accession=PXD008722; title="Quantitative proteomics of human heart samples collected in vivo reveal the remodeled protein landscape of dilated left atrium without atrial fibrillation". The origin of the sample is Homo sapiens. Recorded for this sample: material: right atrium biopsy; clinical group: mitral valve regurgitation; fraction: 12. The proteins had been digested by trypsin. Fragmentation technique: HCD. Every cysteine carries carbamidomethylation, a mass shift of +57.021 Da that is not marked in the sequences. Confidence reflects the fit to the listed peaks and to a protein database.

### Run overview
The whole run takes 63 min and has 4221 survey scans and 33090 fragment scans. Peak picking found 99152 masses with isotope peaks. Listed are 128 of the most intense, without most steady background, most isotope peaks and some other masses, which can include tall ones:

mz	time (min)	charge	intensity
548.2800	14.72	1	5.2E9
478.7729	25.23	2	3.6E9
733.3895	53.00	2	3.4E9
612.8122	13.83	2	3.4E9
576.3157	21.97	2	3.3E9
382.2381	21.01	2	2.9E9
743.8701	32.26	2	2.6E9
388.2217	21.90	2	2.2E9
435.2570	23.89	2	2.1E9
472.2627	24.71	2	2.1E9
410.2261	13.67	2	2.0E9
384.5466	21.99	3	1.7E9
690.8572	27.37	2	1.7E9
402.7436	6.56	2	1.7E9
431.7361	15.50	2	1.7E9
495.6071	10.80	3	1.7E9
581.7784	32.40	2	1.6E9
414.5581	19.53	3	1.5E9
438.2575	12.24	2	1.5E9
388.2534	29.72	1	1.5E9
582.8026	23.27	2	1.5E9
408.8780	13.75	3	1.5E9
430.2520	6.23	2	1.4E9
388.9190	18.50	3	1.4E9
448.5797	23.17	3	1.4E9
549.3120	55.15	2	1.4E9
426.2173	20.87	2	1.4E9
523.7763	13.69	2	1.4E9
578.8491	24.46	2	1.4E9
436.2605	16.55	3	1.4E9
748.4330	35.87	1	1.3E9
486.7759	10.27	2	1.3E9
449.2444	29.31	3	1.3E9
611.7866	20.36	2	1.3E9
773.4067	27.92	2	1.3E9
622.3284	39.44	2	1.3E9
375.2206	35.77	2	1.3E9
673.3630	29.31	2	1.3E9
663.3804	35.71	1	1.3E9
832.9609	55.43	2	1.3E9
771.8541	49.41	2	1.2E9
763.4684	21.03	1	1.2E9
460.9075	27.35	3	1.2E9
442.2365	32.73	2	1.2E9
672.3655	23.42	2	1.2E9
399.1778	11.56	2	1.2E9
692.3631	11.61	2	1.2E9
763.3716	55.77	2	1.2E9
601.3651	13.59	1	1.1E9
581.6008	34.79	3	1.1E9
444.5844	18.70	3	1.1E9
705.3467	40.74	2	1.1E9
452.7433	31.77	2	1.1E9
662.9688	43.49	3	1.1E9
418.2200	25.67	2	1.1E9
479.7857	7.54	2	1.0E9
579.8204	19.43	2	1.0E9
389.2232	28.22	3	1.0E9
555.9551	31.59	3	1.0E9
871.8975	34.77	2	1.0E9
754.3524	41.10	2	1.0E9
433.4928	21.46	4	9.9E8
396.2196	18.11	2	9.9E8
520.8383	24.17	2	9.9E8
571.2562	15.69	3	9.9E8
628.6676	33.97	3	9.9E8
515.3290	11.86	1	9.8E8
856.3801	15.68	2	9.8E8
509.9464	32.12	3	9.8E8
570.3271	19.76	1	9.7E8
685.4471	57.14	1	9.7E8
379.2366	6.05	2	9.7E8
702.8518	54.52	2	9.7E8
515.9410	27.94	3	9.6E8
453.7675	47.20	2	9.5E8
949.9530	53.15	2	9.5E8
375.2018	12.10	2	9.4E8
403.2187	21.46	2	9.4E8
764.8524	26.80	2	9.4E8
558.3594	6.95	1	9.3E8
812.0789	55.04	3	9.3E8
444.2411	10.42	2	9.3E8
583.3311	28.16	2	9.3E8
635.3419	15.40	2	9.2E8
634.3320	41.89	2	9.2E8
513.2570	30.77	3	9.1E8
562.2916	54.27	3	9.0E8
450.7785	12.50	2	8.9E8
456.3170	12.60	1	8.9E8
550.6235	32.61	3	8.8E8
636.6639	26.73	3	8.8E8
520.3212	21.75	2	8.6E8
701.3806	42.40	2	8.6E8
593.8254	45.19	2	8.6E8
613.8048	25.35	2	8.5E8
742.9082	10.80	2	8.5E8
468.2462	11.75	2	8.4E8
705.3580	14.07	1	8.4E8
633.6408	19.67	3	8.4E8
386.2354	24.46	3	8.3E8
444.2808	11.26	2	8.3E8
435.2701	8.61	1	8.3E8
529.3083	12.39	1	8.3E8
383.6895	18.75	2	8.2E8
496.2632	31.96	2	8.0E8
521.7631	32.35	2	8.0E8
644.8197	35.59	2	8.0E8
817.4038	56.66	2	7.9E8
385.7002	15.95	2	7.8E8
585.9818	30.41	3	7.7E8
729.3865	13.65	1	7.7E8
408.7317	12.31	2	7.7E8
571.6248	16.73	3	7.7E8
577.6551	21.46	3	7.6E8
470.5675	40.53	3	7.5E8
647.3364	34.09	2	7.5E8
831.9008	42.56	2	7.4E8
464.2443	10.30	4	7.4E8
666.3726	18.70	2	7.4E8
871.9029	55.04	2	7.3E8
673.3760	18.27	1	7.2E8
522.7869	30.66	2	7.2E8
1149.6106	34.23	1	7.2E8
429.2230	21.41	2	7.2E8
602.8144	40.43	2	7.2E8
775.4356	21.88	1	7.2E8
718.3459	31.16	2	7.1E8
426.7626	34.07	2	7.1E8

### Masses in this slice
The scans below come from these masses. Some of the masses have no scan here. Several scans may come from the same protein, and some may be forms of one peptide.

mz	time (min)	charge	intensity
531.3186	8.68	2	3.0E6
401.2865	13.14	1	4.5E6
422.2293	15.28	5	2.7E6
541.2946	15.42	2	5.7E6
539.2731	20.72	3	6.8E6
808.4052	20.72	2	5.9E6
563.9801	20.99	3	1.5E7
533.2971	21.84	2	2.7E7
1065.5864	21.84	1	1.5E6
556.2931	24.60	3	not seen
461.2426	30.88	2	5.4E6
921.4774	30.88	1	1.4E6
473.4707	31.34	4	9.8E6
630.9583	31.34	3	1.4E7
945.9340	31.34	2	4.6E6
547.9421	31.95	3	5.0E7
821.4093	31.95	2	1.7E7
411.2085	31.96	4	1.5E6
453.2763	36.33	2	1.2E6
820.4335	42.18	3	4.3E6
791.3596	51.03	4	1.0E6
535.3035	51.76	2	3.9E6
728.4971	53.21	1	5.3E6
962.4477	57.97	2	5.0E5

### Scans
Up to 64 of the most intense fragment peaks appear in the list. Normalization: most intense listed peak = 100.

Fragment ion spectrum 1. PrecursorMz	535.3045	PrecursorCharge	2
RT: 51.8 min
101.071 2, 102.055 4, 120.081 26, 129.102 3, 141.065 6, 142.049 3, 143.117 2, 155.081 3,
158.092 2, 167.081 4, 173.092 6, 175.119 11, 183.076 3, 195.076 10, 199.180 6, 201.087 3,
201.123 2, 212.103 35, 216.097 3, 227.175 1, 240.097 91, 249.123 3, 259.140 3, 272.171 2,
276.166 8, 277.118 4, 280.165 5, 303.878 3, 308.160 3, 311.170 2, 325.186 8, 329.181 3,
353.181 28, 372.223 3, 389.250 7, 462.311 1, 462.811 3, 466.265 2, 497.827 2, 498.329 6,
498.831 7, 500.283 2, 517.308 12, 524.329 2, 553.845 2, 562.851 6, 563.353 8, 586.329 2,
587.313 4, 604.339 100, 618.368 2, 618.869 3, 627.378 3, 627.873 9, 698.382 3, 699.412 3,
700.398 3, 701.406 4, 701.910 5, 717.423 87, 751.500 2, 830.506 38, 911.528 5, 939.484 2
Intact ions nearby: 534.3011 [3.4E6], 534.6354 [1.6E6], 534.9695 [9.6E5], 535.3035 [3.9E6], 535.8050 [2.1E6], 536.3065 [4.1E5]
Proposed sequence: unassigned

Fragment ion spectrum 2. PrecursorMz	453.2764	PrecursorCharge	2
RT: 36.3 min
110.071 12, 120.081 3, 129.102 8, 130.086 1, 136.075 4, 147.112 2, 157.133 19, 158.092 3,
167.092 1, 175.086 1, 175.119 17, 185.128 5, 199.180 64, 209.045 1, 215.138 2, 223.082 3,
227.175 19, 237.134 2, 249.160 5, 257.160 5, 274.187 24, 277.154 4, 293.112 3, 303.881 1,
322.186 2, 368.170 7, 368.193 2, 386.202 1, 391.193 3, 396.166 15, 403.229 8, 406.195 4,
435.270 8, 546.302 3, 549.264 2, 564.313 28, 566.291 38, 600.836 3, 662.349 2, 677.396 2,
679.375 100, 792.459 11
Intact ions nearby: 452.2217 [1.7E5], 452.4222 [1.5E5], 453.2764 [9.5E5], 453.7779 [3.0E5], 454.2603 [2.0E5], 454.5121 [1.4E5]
Proposed sequence: LLLW(kyn)TQK
ID confidence: 0.85
Could also be: other (0.15)
Peak annotations: 679.375 -> y(5), 199.180 -> a(2), 566.291 -> y(4), 227.175 -> b(2), 792.459 -> y(6), 129.102 -> y(1)-H2O, 257.160 -> y(2)-H2O, 549.264 -> y(4)-NH3, 662.349 -> y(5)-NH3, 147.112 -> y(1), 130.086 -> y(1)-NH3

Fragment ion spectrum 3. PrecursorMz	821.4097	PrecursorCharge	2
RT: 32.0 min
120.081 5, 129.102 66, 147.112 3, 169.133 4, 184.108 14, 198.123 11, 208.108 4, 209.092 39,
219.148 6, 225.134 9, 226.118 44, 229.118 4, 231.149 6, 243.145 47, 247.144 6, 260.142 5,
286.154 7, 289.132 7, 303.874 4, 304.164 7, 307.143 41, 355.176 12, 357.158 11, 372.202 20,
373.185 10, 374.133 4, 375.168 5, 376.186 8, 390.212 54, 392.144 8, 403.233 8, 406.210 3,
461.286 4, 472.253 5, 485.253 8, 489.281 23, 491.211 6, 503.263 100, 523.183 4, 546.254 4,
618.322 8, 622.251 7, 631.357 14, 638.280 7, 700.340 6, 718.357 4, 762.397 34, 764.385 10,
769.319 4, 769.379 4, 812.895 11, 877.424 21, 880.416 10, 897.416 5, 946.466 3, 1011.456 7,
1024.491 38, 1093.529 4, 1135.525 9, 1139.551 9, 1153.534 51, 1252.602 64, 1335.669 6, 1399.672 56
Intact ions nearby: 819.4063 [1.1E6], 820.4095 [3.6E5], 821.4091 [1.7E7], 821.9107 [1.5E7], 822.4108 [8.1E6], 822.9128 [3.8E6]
Proposed sequence: NKFVEFDMKPVCK
ID confidence: 0.99
Peak annotations: 503.263 -> y(4), 129.102 -> y(1)-H2O, 1252.602 -> y(10), 1399.672 -> y(11), 390.212 -> b(3), 1153.534 -> y(9), 243.145 -> b(2), 226.118 -> b(2)-NH3, 307.143 -> y(2), 1024.491 -> y(8), 762.397 -> y(6), 489.281 -> b(4), 877.424 -> y(7), 372.202 -> b(3)-H2O, 631.357 -> y(5), 357.158 -> int. PVC, 812.895 -> precursor-NH3(2+), 880.416 -> b(7), 764.385 -> y(12)(2+), 373.185 -> b(3)-NH3, 1139.551 -> b(9), 1135.525 -> y(9)-H2O, 225.134 -> b(2)-H2O, 392.144 -> int. EFD, 618.322 -> b(5), 376.186 -> int. FVE, 485.253 -> y(4)-H2O, 1011.456 -> b(8), 289.132 -> y(2)-H2O, 247.144 -> int. FV, 491.211 -> int. VEFD, 700.340 -> y(11)(2+), 1335.669 -> b(11), 219.148 -> int. FV-CO, 260.142 -> int. MK, 472.253 -> b(4)-NH3, 120.081 -> imm F, 375.168 -> int. DMK, 523.183 -> int. EFDM, 461.286 -> a(4), 229.118 -> int. VE, 374.133 -> int. EFD-H2O, 406.210 -> y(3), 147.112 -> y(1)

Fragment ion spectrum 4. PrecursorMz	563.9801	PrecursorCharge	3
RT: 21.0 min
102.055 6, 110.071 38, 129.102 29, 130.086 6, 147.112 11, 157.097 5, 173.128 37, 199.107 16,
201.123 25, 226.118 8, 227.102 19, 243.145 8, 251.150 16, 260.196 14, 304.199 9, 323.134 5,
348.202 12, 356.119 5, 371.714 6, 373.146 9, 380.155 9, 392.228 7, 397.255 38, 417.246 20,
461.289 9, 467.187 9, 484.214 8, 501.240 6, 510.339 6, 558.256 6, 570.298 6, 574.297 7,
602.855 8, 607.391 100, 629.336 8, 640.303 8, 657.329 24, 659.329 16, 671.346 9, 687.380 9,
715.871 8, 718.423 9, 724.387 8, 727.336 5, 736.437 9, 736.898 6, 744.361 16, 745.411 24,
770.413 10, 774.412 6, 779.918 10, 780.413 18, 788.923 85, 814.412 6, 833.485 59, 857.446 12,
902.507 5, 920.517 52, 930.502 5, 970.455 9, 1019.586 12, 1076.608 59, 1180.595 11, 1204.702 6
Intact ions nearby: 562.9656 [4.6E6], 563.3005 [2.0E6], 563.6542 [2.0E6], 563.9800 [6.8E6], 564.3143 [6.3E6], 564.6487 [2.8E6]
Proposed sequence: ISGNNKGVSPEPIHLK
ID confidence: 0.99
Peak annotations: 607.391 -> y(5), 788.923 -> y(15)(2+), 833.485 -> y(7), 1076.608 -> y(10), 920.517 -> y(8), 397.255 -> y(3), 110.071 -> imm H, 173.128 -> a(2), 129.102 -> y(1)-H2O, 201.123 -> b(2), 745.411 -> y(14)(2+), 417.246 -> y(7)(2+), 227.102 -> int. PE, 780.413 -> y(15)-NH3(2+), 251.150 -> int. IH, 199.107 -> int. PE-CO, 260.196 -> y(2), 348.202 -> int. PIH, 857.446 -> b(9), 1019.586 -> y(9), 147.112 -> y(1), 1180.595 -> b(12), 770.413 -> b(8), 779.918 -> y(15)-H2O(2+), 736.437 -> y(6), 671.346 -> b(7), 461.289 -> int. PIHL, 687.380 -> int. PEPIHL, 373.146 -> int. SGNN, 718.423 -> y(6)-H2O, 304.199 -> y(5)(2+), 715.871 -> b(14)(2+), 602.855 -> y(11)(2+), 243.145 -> int. NK, 574.297 -> int. PEPIH, 510.339 -> y(4), 736.898 -> y(14)-NH3(2+), 1204.702 -> y(11), 130.086 -> y(1)-NH3, 102.055 -> imm E, 157.097 -> int. GV, 902.507 -> y(8)-H2O

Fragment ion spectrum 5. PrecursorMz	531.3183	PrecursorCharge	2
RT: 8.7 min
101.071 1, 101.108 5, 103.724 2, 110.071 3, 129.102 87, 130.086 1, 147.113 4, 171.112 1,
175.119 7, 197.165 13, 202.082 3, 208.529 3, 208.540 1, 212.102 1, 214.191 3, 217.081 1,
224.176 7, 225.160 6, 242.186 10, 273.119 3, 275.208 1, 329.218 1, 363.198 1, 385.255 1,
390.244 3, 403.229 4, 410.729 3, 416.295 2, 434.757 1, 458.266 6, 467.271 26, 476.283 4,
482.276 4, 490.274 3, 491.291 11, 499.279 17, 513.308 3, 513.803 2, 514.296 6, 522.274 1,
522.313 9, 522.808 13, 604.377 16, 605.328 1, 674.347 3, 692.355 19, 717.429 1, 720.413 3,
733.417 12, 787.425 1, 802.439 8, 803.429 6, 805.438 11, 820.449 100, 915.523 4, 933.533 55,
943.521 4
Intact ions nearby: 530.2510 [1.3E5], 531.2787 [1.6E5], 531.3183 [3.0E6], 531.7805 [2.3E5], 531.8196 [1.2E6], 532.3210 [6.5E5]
Proposed sequence: KLSELTSRK
ID confidence: 0.99
Peak annotations: 820.449 -> y(7), 129.102 -> y(1)-H2O, 933.533 -> y(8), 467.271 -> y(8)(2+), 604.377 -> y(5), 522.808 -> precursor-NH3(2+), 733.417 -> y(6), 491.291 -> y(4), 242.186 -> b(2), 522.313 -> precursor-H2O(2+), 802.439 -> y(7)-H2O, 224.176 -> b(2)-H2O, 803.429 -> y(7)-NH3, 225.160 -> b(2)-NH3, 101.108 -> a(1), 147.113 -> y(1), 915.523 -> b(8), 390.244 -> y(3), 410.729 -> y(7)(2+), 214.191 -> a(2), 130.086 -> y(1)-NH3, 329.218 -> b(3), 217.081 -> int. SE

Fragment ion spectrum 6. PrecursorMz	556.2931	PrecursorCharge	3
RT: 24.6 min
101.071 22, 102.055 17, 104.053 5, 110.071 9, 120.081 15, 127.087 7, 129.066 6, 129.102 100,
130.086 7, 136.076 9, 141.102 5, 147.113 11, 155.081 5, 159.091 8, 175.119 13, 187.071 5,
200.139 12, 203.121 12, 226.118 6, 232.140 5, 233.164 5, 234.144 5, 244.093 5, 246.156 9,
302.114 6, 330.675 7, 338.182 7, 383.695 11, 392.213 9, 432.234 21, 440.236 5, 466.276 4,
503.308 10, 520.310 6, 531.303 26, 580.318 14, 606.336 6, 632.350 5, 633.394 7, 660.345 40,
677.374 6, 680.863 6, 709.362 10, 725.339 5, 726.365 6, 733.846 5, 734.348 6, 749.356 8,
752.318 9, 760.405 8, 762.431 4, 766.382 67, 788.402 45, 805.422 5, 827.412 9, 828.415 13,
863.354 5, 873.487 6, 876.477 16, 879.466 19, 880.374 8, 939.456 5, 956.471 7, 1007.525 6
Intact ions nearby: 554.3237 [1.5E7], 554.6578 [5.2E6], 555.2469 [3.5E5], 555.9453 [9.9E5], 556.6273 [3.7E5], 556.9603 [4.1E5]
Proposed sequence: RFQVEQIGENKYR
ID confidence: 0.99
Peak annotations: 766.382 -> y(6), 788.402 -> b(6), 660.345 -> b(5), 531.303 -> b(4), 101.071 -> imm Q, 432.234 -> b(3), 879.466 -> y(7), 102.055 -> imm E, 120.081 -> imm F, 580.318 -> y(4), 175.119 -> y(1), 383.695 -> y(6)(2+), 503.308 -> a(4), 709.362 -> y(5), 136.076 -> imm Y, 749.356 -> y(6)-NH3, 760.405 -> a(6), 338.182 -> y(2), 330.675 -> b(5)(2+), 1007.525 -> y(8), 440.236 -> y(7)(2+), 244.093 -> int. EN, 187.071 -> int. GE, 632.350 -> a(5), 466.276 -> y(3)

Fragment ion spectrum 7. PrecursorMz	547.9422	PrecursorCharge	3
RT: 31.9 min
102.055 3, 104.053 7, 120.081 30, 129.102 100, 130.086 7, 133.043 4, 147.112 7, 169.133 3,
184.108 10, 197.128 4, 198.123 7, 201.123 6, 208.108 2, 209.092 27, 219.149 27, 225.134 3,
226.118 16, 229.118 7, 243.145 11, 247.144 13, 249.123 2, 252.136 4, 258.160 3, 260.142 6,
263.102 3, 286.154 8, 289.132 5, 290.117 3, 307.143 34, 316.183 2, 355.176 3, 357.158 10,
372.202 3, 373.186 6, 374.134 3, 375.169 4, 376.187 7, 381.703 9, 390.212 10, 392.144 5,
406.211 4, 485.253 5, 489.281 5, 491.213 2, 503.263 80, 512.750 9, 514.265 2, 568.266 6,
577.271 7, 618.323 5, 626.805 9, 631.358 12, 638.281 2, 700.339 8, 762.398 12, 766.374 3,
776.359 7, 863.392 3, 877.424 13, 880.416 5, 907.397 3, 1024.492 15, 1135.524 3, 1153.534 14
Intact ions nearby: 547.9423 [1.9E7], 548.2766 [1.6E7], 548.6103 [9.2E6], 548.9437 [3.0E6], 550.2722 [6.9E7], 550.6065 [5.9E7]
Same neutral mass as scan 3, in a different charge state and at about the same time. The peaks in common include that scan's y(3), y(4), y(5), y(6), y(7), y(8), y(9) and y(11)(2+).
Proposed sequence: NKFVEFDMKPVCK
ID confidence: 0.99
Peak annotations: 129.102 -> y(1)-H2O, 503.263 -> y(4), 307.143 -> y(2), 120.081 -> imm F, 219.149 -> int. FV-CO, 226.118 -> b(2)-NH3, 1024.492 -> y(8), 1153.534 -> y(9), 247.144 -> int. FV, 877.424 -> y(7), 762.398 -> y(6), 631.358 -> y(5), 243.145 -> b(2), 390.212 -> b(3), 357.158 -> int. PVC, 381.703 -> y(6)(2+), 512.750 -> y(8)(2+), 626.805 -> y(10)(2+), 700.339 -> y(11)(2+), 147.112 -> y(1), 577.271 -> y(9)(2+), 229.118 -> int. VE, 376.187 -> int. FVE, 130.086 -> y(1)-NH3, 104.053 -> imm M, 260.142 -> int. MK, 201.123 -> int. VE-CO, 373.186 -> b(3)-NH3, 568.266 -> y(9)-H2O(2+), 392.144 -> int. EFD, 880.416 -> b(7), 489.281 -> b(4), 289.132 -> y(2)-H2O, 618.323 -> b(5), 485.253 -> y(4)-H2O, 406.211 -> y(3), 375.169 -> int. DMK, 197.128 -> int. PV, 133.043 -> imm C(cam), 252.136 -> y(4)(2+), 169.133 -> int. PV-CO, 374.134 -> int. EFD-H2O, 1135.524 -> y(9)-H2O, 372.202 -> b(3)-H2O, 863.392 -> b(7)-NH3, 263.102 -> int. FD, 225.134 -> b(2)-H2O, 290.117 -> y(2)-NH3, 102.055 -> imm E, 316.183 -> y(5)(2+), 491.213 -> int. VEFD

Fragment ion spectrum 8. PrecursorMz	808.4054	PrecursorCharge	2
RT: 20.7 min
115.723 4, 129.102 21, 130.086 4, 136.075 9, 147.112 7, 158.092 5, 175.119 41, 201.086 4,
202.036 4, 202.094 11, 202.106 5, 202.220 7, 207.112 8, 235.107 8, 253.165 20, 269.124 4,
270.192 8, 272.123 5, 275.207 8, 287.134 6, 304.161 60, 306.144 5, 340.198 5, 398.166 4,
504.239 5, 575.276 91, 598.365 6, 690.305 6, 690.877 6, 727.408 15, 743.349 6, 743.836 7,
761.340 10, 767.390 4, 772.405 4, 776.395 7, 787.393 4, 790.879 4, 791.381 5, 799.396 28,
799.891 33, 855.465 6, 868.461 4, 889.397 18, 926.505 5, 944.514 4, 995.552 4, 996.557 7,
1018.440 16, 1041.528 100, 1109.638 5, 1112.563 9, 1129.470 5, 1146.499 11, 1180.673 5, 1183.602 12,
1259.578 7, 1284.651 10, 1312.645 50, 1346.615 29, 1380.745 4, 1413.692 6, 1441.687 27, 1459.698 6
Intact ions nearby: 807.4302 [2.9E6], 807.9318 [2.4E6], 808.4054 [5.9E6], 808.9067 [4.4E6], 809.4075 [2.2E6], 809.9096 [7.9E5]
Proposed sequence: IRSLQEQADAAEER
ID confidence: 0.99
Peak annotations: 1041.528 -> b(9), 575.276 -> y(5), 304.161 -> y(2), 1312.645 -> b(12), 175.119 -> y(1), 799.891 -> precursor-NH3(2+), 1346.615 -> y(12), 799.396 -> precursor-H2O(2+), 1441.687 -> b(13), 253.165 -> b(2)-NH3, 889.397 -> y(8), 1018.440 -> y(9), 727.408 -> b(6), 1183.602 -> b(11), 1146.499 -> y(10), 1284.651 -> a(12), 761.340 -> y(7), 1112.563 -> b(10), 270.192 -> b(2), 1259.578 -> y(11), 287.134 -> y(2)-NH3, 743.349 -> y(13)-NH3(2+), 690.305 -> y(6), 598.365 -> b(5), 855.465 -> b(7), 1413.692 -> a(13), 340.198 -> b(3)-NH3, 926.505 -> b(8), 1129.470 -> y(10)-NH3, 158.092 -> y(1)-NH3, 272.123 -> int. AAE, 504.239 -> y(4), 201.086 -> int. AE

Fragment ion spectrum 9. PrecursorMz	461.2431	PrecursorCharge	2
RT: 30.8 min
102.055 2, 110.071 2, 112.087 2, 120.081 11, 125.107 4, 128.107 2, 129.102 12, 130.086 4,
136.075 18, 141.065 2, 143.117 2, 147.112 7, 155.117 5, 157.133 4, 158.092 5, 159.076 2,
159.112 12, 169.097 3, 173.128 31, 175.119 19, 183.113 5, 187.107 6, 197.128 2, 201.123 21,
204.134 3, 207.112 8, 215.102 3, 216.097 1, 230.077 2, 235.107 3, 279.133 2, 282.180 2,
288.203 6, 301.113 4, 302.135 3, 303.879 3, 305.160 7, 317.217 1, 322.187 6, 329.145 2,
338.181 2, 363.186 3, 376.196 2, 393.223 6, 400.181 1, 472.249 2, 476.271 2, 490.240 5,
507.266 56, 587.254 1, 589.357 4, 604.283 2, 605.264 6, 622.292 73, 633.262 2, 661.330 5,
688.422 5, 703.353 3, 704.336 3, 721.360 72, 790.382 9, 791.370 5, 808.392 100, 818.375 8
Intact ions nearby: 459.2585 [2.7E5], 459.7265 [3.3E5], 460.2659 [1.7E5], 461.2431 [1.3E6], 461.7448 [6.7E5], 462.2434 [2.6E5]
Proposed sequence: LSVDNAFR
ID confidence: 0.99
Peak annotations: 808.392 -> y(7), 622.292 -> y(5), 721.360 -> y(6), 507.266 -> y(4), 173.128 -> a(2), 201.123 -> b(2), 175.119 -> y(1), 159.112 -> int. SV-CO, 120.081 -> imm F, 790.382 -> y(7)-H2O, 305.160 -> y(2)-NH3, 187.107 -> int. SV, 393.223 -> y(3), 322.187 -> y(2), 605.264 -> y(5)-NH3, 490.240 -> y(4)-NH3, 791.370 -> y(7)-NH3, 183.113 -> b(2)-H2O, 158.092 -> y(1)-NH3, 301.113 -> int. DNA, 302.135 -> int. SVD, 215.102 -> int. VD, 703.353 -> y(6)-H2O, 704.336 -> y(6)-NH3, 169.097 -> int. SV-H2O, 376.196 -> y(3)-NH3, 282.180 -> b(3)-H2O, 604.283 -> y(5)-H2O, 112.087 -> imm R-NH3, 329.145 -> int. VDN, 230.077 -> int. DN, 400.181 -> int. VDNA

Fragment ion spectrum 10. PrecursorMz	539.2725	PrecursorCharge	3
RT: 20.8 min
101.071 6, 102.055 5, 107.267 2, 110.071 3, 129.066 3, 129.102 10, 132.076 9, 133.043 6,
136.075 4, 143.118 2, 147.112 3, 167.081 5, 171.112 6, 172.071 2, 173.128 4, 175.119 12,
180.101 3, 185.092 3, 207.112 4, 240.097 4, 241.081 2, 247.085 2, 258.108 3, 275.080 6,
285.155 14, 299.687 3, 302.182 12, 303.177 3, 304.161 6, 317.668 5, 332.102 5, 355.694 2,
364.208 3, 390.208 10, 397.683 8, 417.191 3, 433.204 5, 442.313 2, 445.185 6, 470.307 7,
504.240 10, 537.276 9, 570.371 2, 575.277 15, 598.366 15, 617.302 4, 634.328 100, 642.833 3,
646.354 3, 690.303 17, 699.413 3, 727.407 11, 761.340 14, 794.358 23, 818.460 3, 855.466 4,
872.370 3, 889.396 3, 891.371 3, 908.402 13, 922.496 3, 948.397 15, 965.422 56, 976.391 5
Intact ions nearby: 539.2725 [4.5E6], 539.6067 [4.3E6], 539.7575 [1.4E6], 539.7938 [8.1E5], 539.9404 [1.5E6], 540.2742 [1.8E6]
The same neutral mass as scan 8, at another charge and at about the same time. The peaks in common include scan 8's b(7), y(1), y(2), y(4), y(5), y(6), y(7) and y(8).
Proposed sequence: IRSLQEQADAAEER
ID confidence: 0.99
Peak annotations: 690.303 -> y(6), 575.277 -> y(5), 598.366 -> b(5), 761.340 -> y(7), 175.119 -> y(1), 727.407 -> b(6), 504.240 -> y(4), 470.307 -> b(4), 101.071 -> imm Q, 304.161 -> y(2), 102.055 -> imm E, 433.204 -> y(3), 855.466 -> b(7), 364.208 -> b(6)(2+), 258.108 -> int. ADA, 699.413 -> a(6), 872.370 -> y(8)-NH3, 299.687 -> b(5)(2+), 889.396 -> y(8), 442.313 -> a(4), 355.694 -> b(6)-NH3(2+), 570.371 -> a(5)

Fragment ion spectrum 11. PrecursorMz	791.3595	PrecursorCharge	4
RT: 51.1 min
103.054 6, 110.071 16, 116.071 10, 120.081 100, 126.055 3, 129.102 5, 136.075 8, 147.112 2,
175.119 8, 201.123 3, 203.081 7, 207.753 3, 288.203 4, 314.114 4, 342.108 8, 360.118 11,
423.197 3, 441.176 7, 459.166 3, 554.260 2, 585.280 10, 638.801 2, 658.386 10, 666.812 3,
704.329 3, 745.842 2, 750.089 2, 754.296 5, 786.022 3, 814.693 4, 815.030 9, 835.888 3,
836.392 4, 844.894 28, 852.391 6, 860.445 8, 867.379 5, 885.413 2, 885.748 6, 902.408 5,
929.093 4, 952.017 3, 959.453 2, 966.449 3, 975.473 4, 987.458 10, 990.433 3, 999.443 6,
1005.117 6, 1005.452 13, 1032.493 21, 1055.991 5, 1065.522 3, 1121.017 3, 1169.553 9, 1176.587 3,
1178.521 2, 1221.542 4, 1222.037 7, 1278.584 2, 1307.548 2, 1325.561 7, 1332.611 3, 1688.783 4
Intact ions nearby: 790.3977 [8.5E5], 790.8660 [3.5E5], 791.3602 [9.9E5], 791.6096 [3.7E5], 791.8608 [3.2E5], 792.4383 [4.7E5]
Proposed sequence: none found

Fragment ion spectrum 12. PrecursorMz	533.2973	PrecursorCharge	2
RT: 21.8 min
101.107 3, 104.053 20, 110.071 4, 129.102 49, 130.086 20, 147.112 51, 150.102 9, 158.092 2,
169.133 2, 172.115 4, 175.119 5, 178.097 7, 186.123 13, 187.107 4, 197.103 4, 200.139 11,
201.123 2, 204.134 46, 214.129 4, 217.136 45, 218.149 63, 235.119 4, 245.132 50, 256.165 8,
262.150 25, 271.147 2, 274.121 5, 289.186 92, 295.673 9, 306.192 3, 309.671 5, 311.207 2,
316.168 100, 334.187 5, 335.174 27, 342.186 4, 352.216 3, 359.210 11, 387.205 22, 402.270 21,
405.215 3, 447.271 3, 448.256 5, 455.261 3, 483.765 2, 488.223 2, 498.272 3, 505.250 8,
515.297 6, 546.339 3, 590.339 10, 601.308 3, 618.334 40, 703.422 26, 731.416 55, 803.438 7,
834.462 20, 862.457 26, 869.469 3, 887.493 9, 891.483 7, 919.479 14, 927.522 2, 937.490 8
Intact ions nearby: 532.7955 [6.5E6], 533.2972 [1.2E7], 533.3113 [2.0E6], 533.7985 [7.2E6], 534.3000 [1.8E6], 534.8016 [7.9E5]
Proposed sequence: GRQYLIMGK
ID confidence: 0.99
Peak annotations: 731.416 -> b(6), 147.112 -> y(1), 129.102 -> y(1)-H2O, 204.134 -> y(2), 618.334 -> b(5), 335.174 -> y(3), 703.422 -> a(6), 862.457 -> b(7), 130.086 -> y(1)-NH3, 834.462 -> a(7), 104.053 -> imm M, 919.479 -> b(8), 186.123 -> y(2)-H2O, 590.339 -> a(5), 505.250 -> b(4), 891.483 -> a(8), 309.671 -> b(5)(2+), 448.256 -> y(4), 214.129 -> b(2), 342.186 -> b(3), 197.103 -> b(2)-NH3, 187.107 -> y(2)-NH3, 601.308 -> b(5)-NH3, 405.215 -> int. QYL, 101.107 -> imm K, 488.223 -> b(4)-NH3

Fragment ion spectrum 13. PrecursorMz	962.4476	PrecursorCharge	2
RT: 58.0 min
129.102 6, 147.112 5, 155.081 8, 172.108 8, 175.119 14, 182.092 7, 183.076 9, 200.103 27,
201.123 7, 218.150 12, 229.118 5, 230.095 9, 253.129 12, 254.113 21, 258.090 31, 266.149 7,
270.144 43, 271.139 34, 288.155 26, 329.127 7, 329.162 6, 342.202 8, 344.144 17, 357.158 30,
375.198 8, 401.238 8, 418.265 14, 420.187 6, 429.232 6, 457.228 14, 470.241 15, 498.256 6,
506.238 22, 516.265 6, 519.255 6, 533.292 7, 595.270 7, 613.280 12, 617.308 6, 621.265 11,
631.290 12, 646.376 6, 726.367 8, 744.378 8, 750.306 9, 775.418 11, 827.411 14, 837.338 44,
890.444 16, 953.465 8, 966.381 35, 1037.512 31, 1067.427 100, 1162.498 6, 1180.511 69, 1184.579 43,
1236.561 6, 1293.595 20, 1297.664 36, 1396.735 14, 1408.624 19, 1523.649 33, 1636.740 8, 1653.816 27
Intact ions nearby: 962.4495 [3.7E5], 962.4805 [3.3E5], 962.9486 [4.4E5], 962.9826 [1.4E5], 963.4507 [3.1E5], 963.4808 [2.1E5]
Proposed sequence: SSLLDDLLTESEDMAQ(deam)R
ID confidence: 0.98
Peak annotations: 1067.427 -> y(9), 1180.511 -> y(10), 837.338 -> y(7), 270.144 -> b(3)-H2O, 966.381 -> y(8), 1523.649 -> y(13), 288.155 -> b(3), 506.238 -> y(4), 1293.595 -> y(11), 1408.624 -> y(12), 344.144 -> int. LDD, 175.119 -> y(1), 457.228 -> int. LLDD, 613.280 -> b(6)-H2O, 631.290 -> b(6), 621.265 -> y(5), 750.306 -> y(6), 401.238 -> b(4), 1636.740 -> y(14), 726.367 -> b(7)-H2O, 375.198 -> y(3), 744.378 -> b(7), 342.202 -> int. LLD, 201.123 -> int. SL, 516.265 -> b(5), 1162.498 -> y(10)-H2O, 429.232 -> int. SLLD, 498.256 -> b(5)-H2O, 229.118 -> int. LD

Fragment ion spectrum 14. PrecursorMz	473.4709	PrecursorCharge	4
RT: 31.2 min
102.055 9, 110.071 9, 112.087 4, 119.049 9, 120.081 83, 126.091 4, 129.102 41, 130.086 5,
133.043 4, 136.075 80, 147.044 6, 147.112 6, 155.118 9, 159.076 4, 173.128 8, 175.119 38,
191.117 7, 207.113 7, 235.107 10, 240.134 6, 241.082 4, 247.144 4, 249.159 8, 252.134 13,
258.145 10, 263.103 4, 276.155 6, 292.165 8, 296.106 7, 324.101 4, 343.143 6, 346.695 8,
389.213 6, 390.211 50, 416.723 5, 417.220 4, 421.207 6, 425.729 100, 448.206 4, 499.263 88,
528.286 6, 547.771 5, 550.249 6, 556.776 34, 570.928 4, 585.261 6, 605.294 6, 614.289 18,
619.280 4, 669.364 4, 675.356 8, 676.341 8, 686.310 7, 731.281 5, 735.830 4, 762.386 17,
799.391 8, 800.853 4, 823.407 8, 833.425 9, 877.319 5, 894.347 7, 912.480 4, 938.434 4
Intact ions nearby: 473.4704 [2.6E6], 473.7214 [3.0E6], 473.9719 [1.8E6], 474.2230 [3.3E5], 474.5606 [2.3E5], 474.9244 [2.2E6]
Proposed sequence: YKEENDDFASFRVDR
ID confidence: 0.98
Peak annotations: 425.729 -> y(7)(2+), 499.263 -> y(8)(2+), 120.081 -> imm F, 136.075 -> imm Y, 390.211 -> y(6)(2+), 175.119 -> y(1), 556.776 -> y(9)(2+), 614.289 -> y(10)(2+), 762.386 -> y(6)-NH3, 258.145 -> int. KE, 235.107 -> int. SF, 833.425 -> y(7)-NH3, 102.055 -> imm E, 346.695 -> y(5)(2+), 292.165 -> b(2), 675.356 -> y(5)-NH3, 894.347 -> b(7), 207.113 -> int. SF-CO, 528.286 -> y(4)-NH3, 240.134 -> int. KE-H2O, 389.213 -> y(3), 550.249 -> b(4), 421.207 -> b(3), 877.319 -> b(7)-NH3, 547.771 -> y(9)-H2O(2+), 416.723 -> y(7)-H2O(2+), 112.087 -> imm R-NH3, 735.830 -> y(12)(2+), 417.220 -> y(7)-NH3(2+), 263.103 -> int. DF, 159.076 -> int. AS

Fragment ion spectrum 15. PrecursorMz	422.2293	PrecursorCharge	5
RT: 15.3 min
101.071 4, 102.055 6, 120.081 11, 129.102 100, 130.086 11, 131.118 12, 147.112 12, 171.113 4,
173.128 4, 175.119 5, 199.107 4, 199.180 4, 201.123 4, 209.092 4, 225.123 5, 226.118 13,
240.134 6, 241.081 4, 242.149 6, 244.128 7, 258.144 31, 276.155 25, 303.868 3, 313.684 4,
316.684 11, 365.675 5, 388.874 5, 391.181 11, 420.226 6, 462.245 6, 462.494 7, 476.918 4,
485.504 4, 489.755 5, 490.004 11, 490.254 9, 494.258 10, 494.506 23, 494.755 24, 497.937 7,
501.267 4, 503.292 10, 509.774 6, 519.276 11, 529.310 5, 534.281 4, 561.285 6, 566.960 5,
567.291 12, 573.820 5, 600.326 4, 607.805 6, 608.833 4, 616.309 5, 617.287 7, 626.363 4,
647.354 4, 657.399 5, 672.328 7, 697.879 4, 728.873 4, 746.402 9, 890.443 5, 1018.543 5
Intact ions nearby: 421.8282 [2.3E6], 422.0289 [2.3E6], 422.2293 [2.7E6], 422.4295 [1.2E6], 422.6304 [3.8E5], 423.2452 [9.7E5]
Proposed sequence: TVSLTVCSAVKTEKTPQEK isolated at M+1
ID confidence: 0.75
Could also be: other (0.25)
Peak annotations: 129.102 -> y(1)-H2O, 258.144 -> y(2)-H2O, 276.155 -> y(2), 147.112 -> y(1), 130.086 -> y(1)-NH3, 102.055 -> imm E, 573.820 -> b(11)(2+), 173.128 -> a(2), 101.071 -> imm Q, 501.267 -> y(4), 201.123 -> b(2)

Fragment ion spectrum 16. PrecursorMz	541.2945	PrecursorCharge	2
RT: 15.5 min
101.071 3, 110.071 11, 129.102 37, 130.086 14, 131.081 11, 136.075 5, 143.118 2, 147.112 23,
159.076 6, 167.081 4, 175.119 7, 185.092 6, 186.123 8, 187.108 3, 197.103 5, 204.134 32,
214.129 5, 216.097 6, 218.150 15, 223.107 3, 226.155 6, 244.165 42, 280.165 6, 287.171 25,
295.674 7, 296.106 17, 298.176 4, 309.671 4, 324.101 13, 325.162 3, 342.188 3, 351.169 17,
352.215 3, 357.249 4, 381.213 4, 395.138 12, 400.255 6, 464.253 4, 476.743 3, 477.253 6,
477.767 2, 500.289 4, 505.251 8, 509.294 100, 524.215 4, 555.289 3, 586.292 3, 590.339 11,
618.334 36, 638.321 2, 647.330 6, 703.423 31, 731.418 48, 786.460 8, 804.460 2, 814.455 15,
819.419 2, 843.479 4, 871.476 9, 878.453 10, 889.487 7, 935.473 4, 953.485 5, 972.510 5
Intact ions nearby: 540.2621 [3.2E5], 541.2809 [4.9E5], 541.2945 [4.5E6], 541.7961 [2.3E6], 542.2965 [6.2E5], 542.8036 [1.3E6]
Against scan 12, this peptide measures about 15.99 Da heavier. The peaks in common include that scan's b(2), b(3), b(4), b(5), b(5)(2+), b(6), y(1) and y(2). Moved by the same mass: that scan's b(7) to 878.453, b(8) to 935.473, y(3) to 351.169, y(4) to 464.253.
Proposed sequence: GRQYLIM(ox)GK
ID confidence: 0.99
Peak annotations: 509.294 -> precursor-CH4SO(2+), 731.418 -> b(6), 129.102 -> y(1)-H2O, 618.334 -> b(5), 204.134 -> y(2), 703.423 -> a(6), 287.171 -> y(3)-CH4SO, 147.112 -> y(1), 351.169 -> y(3), 814.455 -> b(7)-CH4SO, 130.086 -> y(1)-NH3, 590.339 -> a(5), 878.453 -> b(7), 871.476 -> b(8)-CH4SO, 505.251 -> b(4), 186.123 -> y(2)-H2O, 477.253 -> a(4), 400.255 -> y(4)-CH4SO, 197.103 -> b(2)-NH3, 136.075 -> imm Y, 214.129 -> b(2), 935.473 -> b(8), 464.253 -> y(4), 309.671 -> b(5)(2+), 101.071 -> imm Q, 325.162 -> b(3)-NH3, 342.188 -> b(3), 187.108 -> y(2)-NH3, 804.460 -> y(7)-CH4SO

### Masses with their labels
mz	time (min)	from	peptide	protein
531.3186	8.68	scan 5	KLSELTSRK	LIMS2
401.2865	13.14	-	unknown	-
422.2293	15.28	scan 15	TVSLTVCSAVKTEKTPQEK isolated at M+1 (uncertain)	MACF1, if the peptide is right
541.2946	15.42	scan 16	GRQYLIM(ox)GK	C5
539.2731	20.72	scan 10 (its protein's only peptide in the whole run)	IRSLQEQADAAEER	TPM1 (rests on one peptide)
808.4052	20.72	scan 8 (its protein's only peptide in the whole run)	IRSLQEQADAAEER	TPM1 (rests on one peptide)
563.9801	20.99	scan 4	ISGNNKGVSPEPIHLK	DNM1L
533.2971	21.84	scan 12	GRQYLIMGK	C5
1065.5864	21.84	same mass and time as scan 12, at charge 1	GRQYLIMGK	C5
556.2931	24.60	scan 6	RFQVEQIGENKYR	MACF1
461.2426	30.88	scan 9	LSVDNAFR	MACF1
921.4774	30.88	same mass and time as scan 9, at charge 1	LSVDNAFR	MACF1
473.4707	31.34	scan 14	YKEENDDFASFRVDR	HRG
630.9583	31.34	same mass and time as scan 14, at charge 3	YKEENDDFASFRVDR	HRG
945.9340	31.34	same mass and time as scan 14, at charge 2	YKEENDDFASFRVDR	HRG
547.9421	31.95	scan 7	NKFVEFDMKPVCK	LIMS2 (or a close relative)
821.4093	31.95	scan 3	NKFVEFDMKPVCK	LIMS2 (or a close relative)
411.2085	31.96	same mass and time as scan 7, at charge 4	NKFVEFDMKPVCK	LIMS2 (or a close relative)
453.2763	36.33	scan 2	LLLW(kyn)TQK	MACF1
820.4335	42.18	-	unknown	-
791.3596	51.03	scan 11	unknown	-
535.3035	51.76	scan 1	unknown	-
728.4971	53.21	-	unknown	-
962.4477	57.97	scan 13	SSLLDDLLTESEDMAQ(deam)R	DNM1L

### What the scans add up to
- Scans 2, 6 and 9: 3 peptides of Microtubule-actin cross-linking factor 1, isoforms 1/2/3/4/5 (MACF1, Q9UPN3). These scans cover residues 200-206, 2521-2528 and 7138-7150 of its 7388 residues. Scan 15 may belong here too.
- Scans 3, 5 and 7: 2 peptides of LIM and senescent cell antigen-like-containing domain protein 2 (LIMS2, Q7Z4I7). These scans cover residues 294-306 and 322-330 of its 341 residues. 1 of the peptides could also come from a close relative.
- Scans 4 and 13: 2 peptides of Dynamin-1-like protein (DNM1L, O00429). These scans cover residues 118-133 and 693-709 of its 736 residues.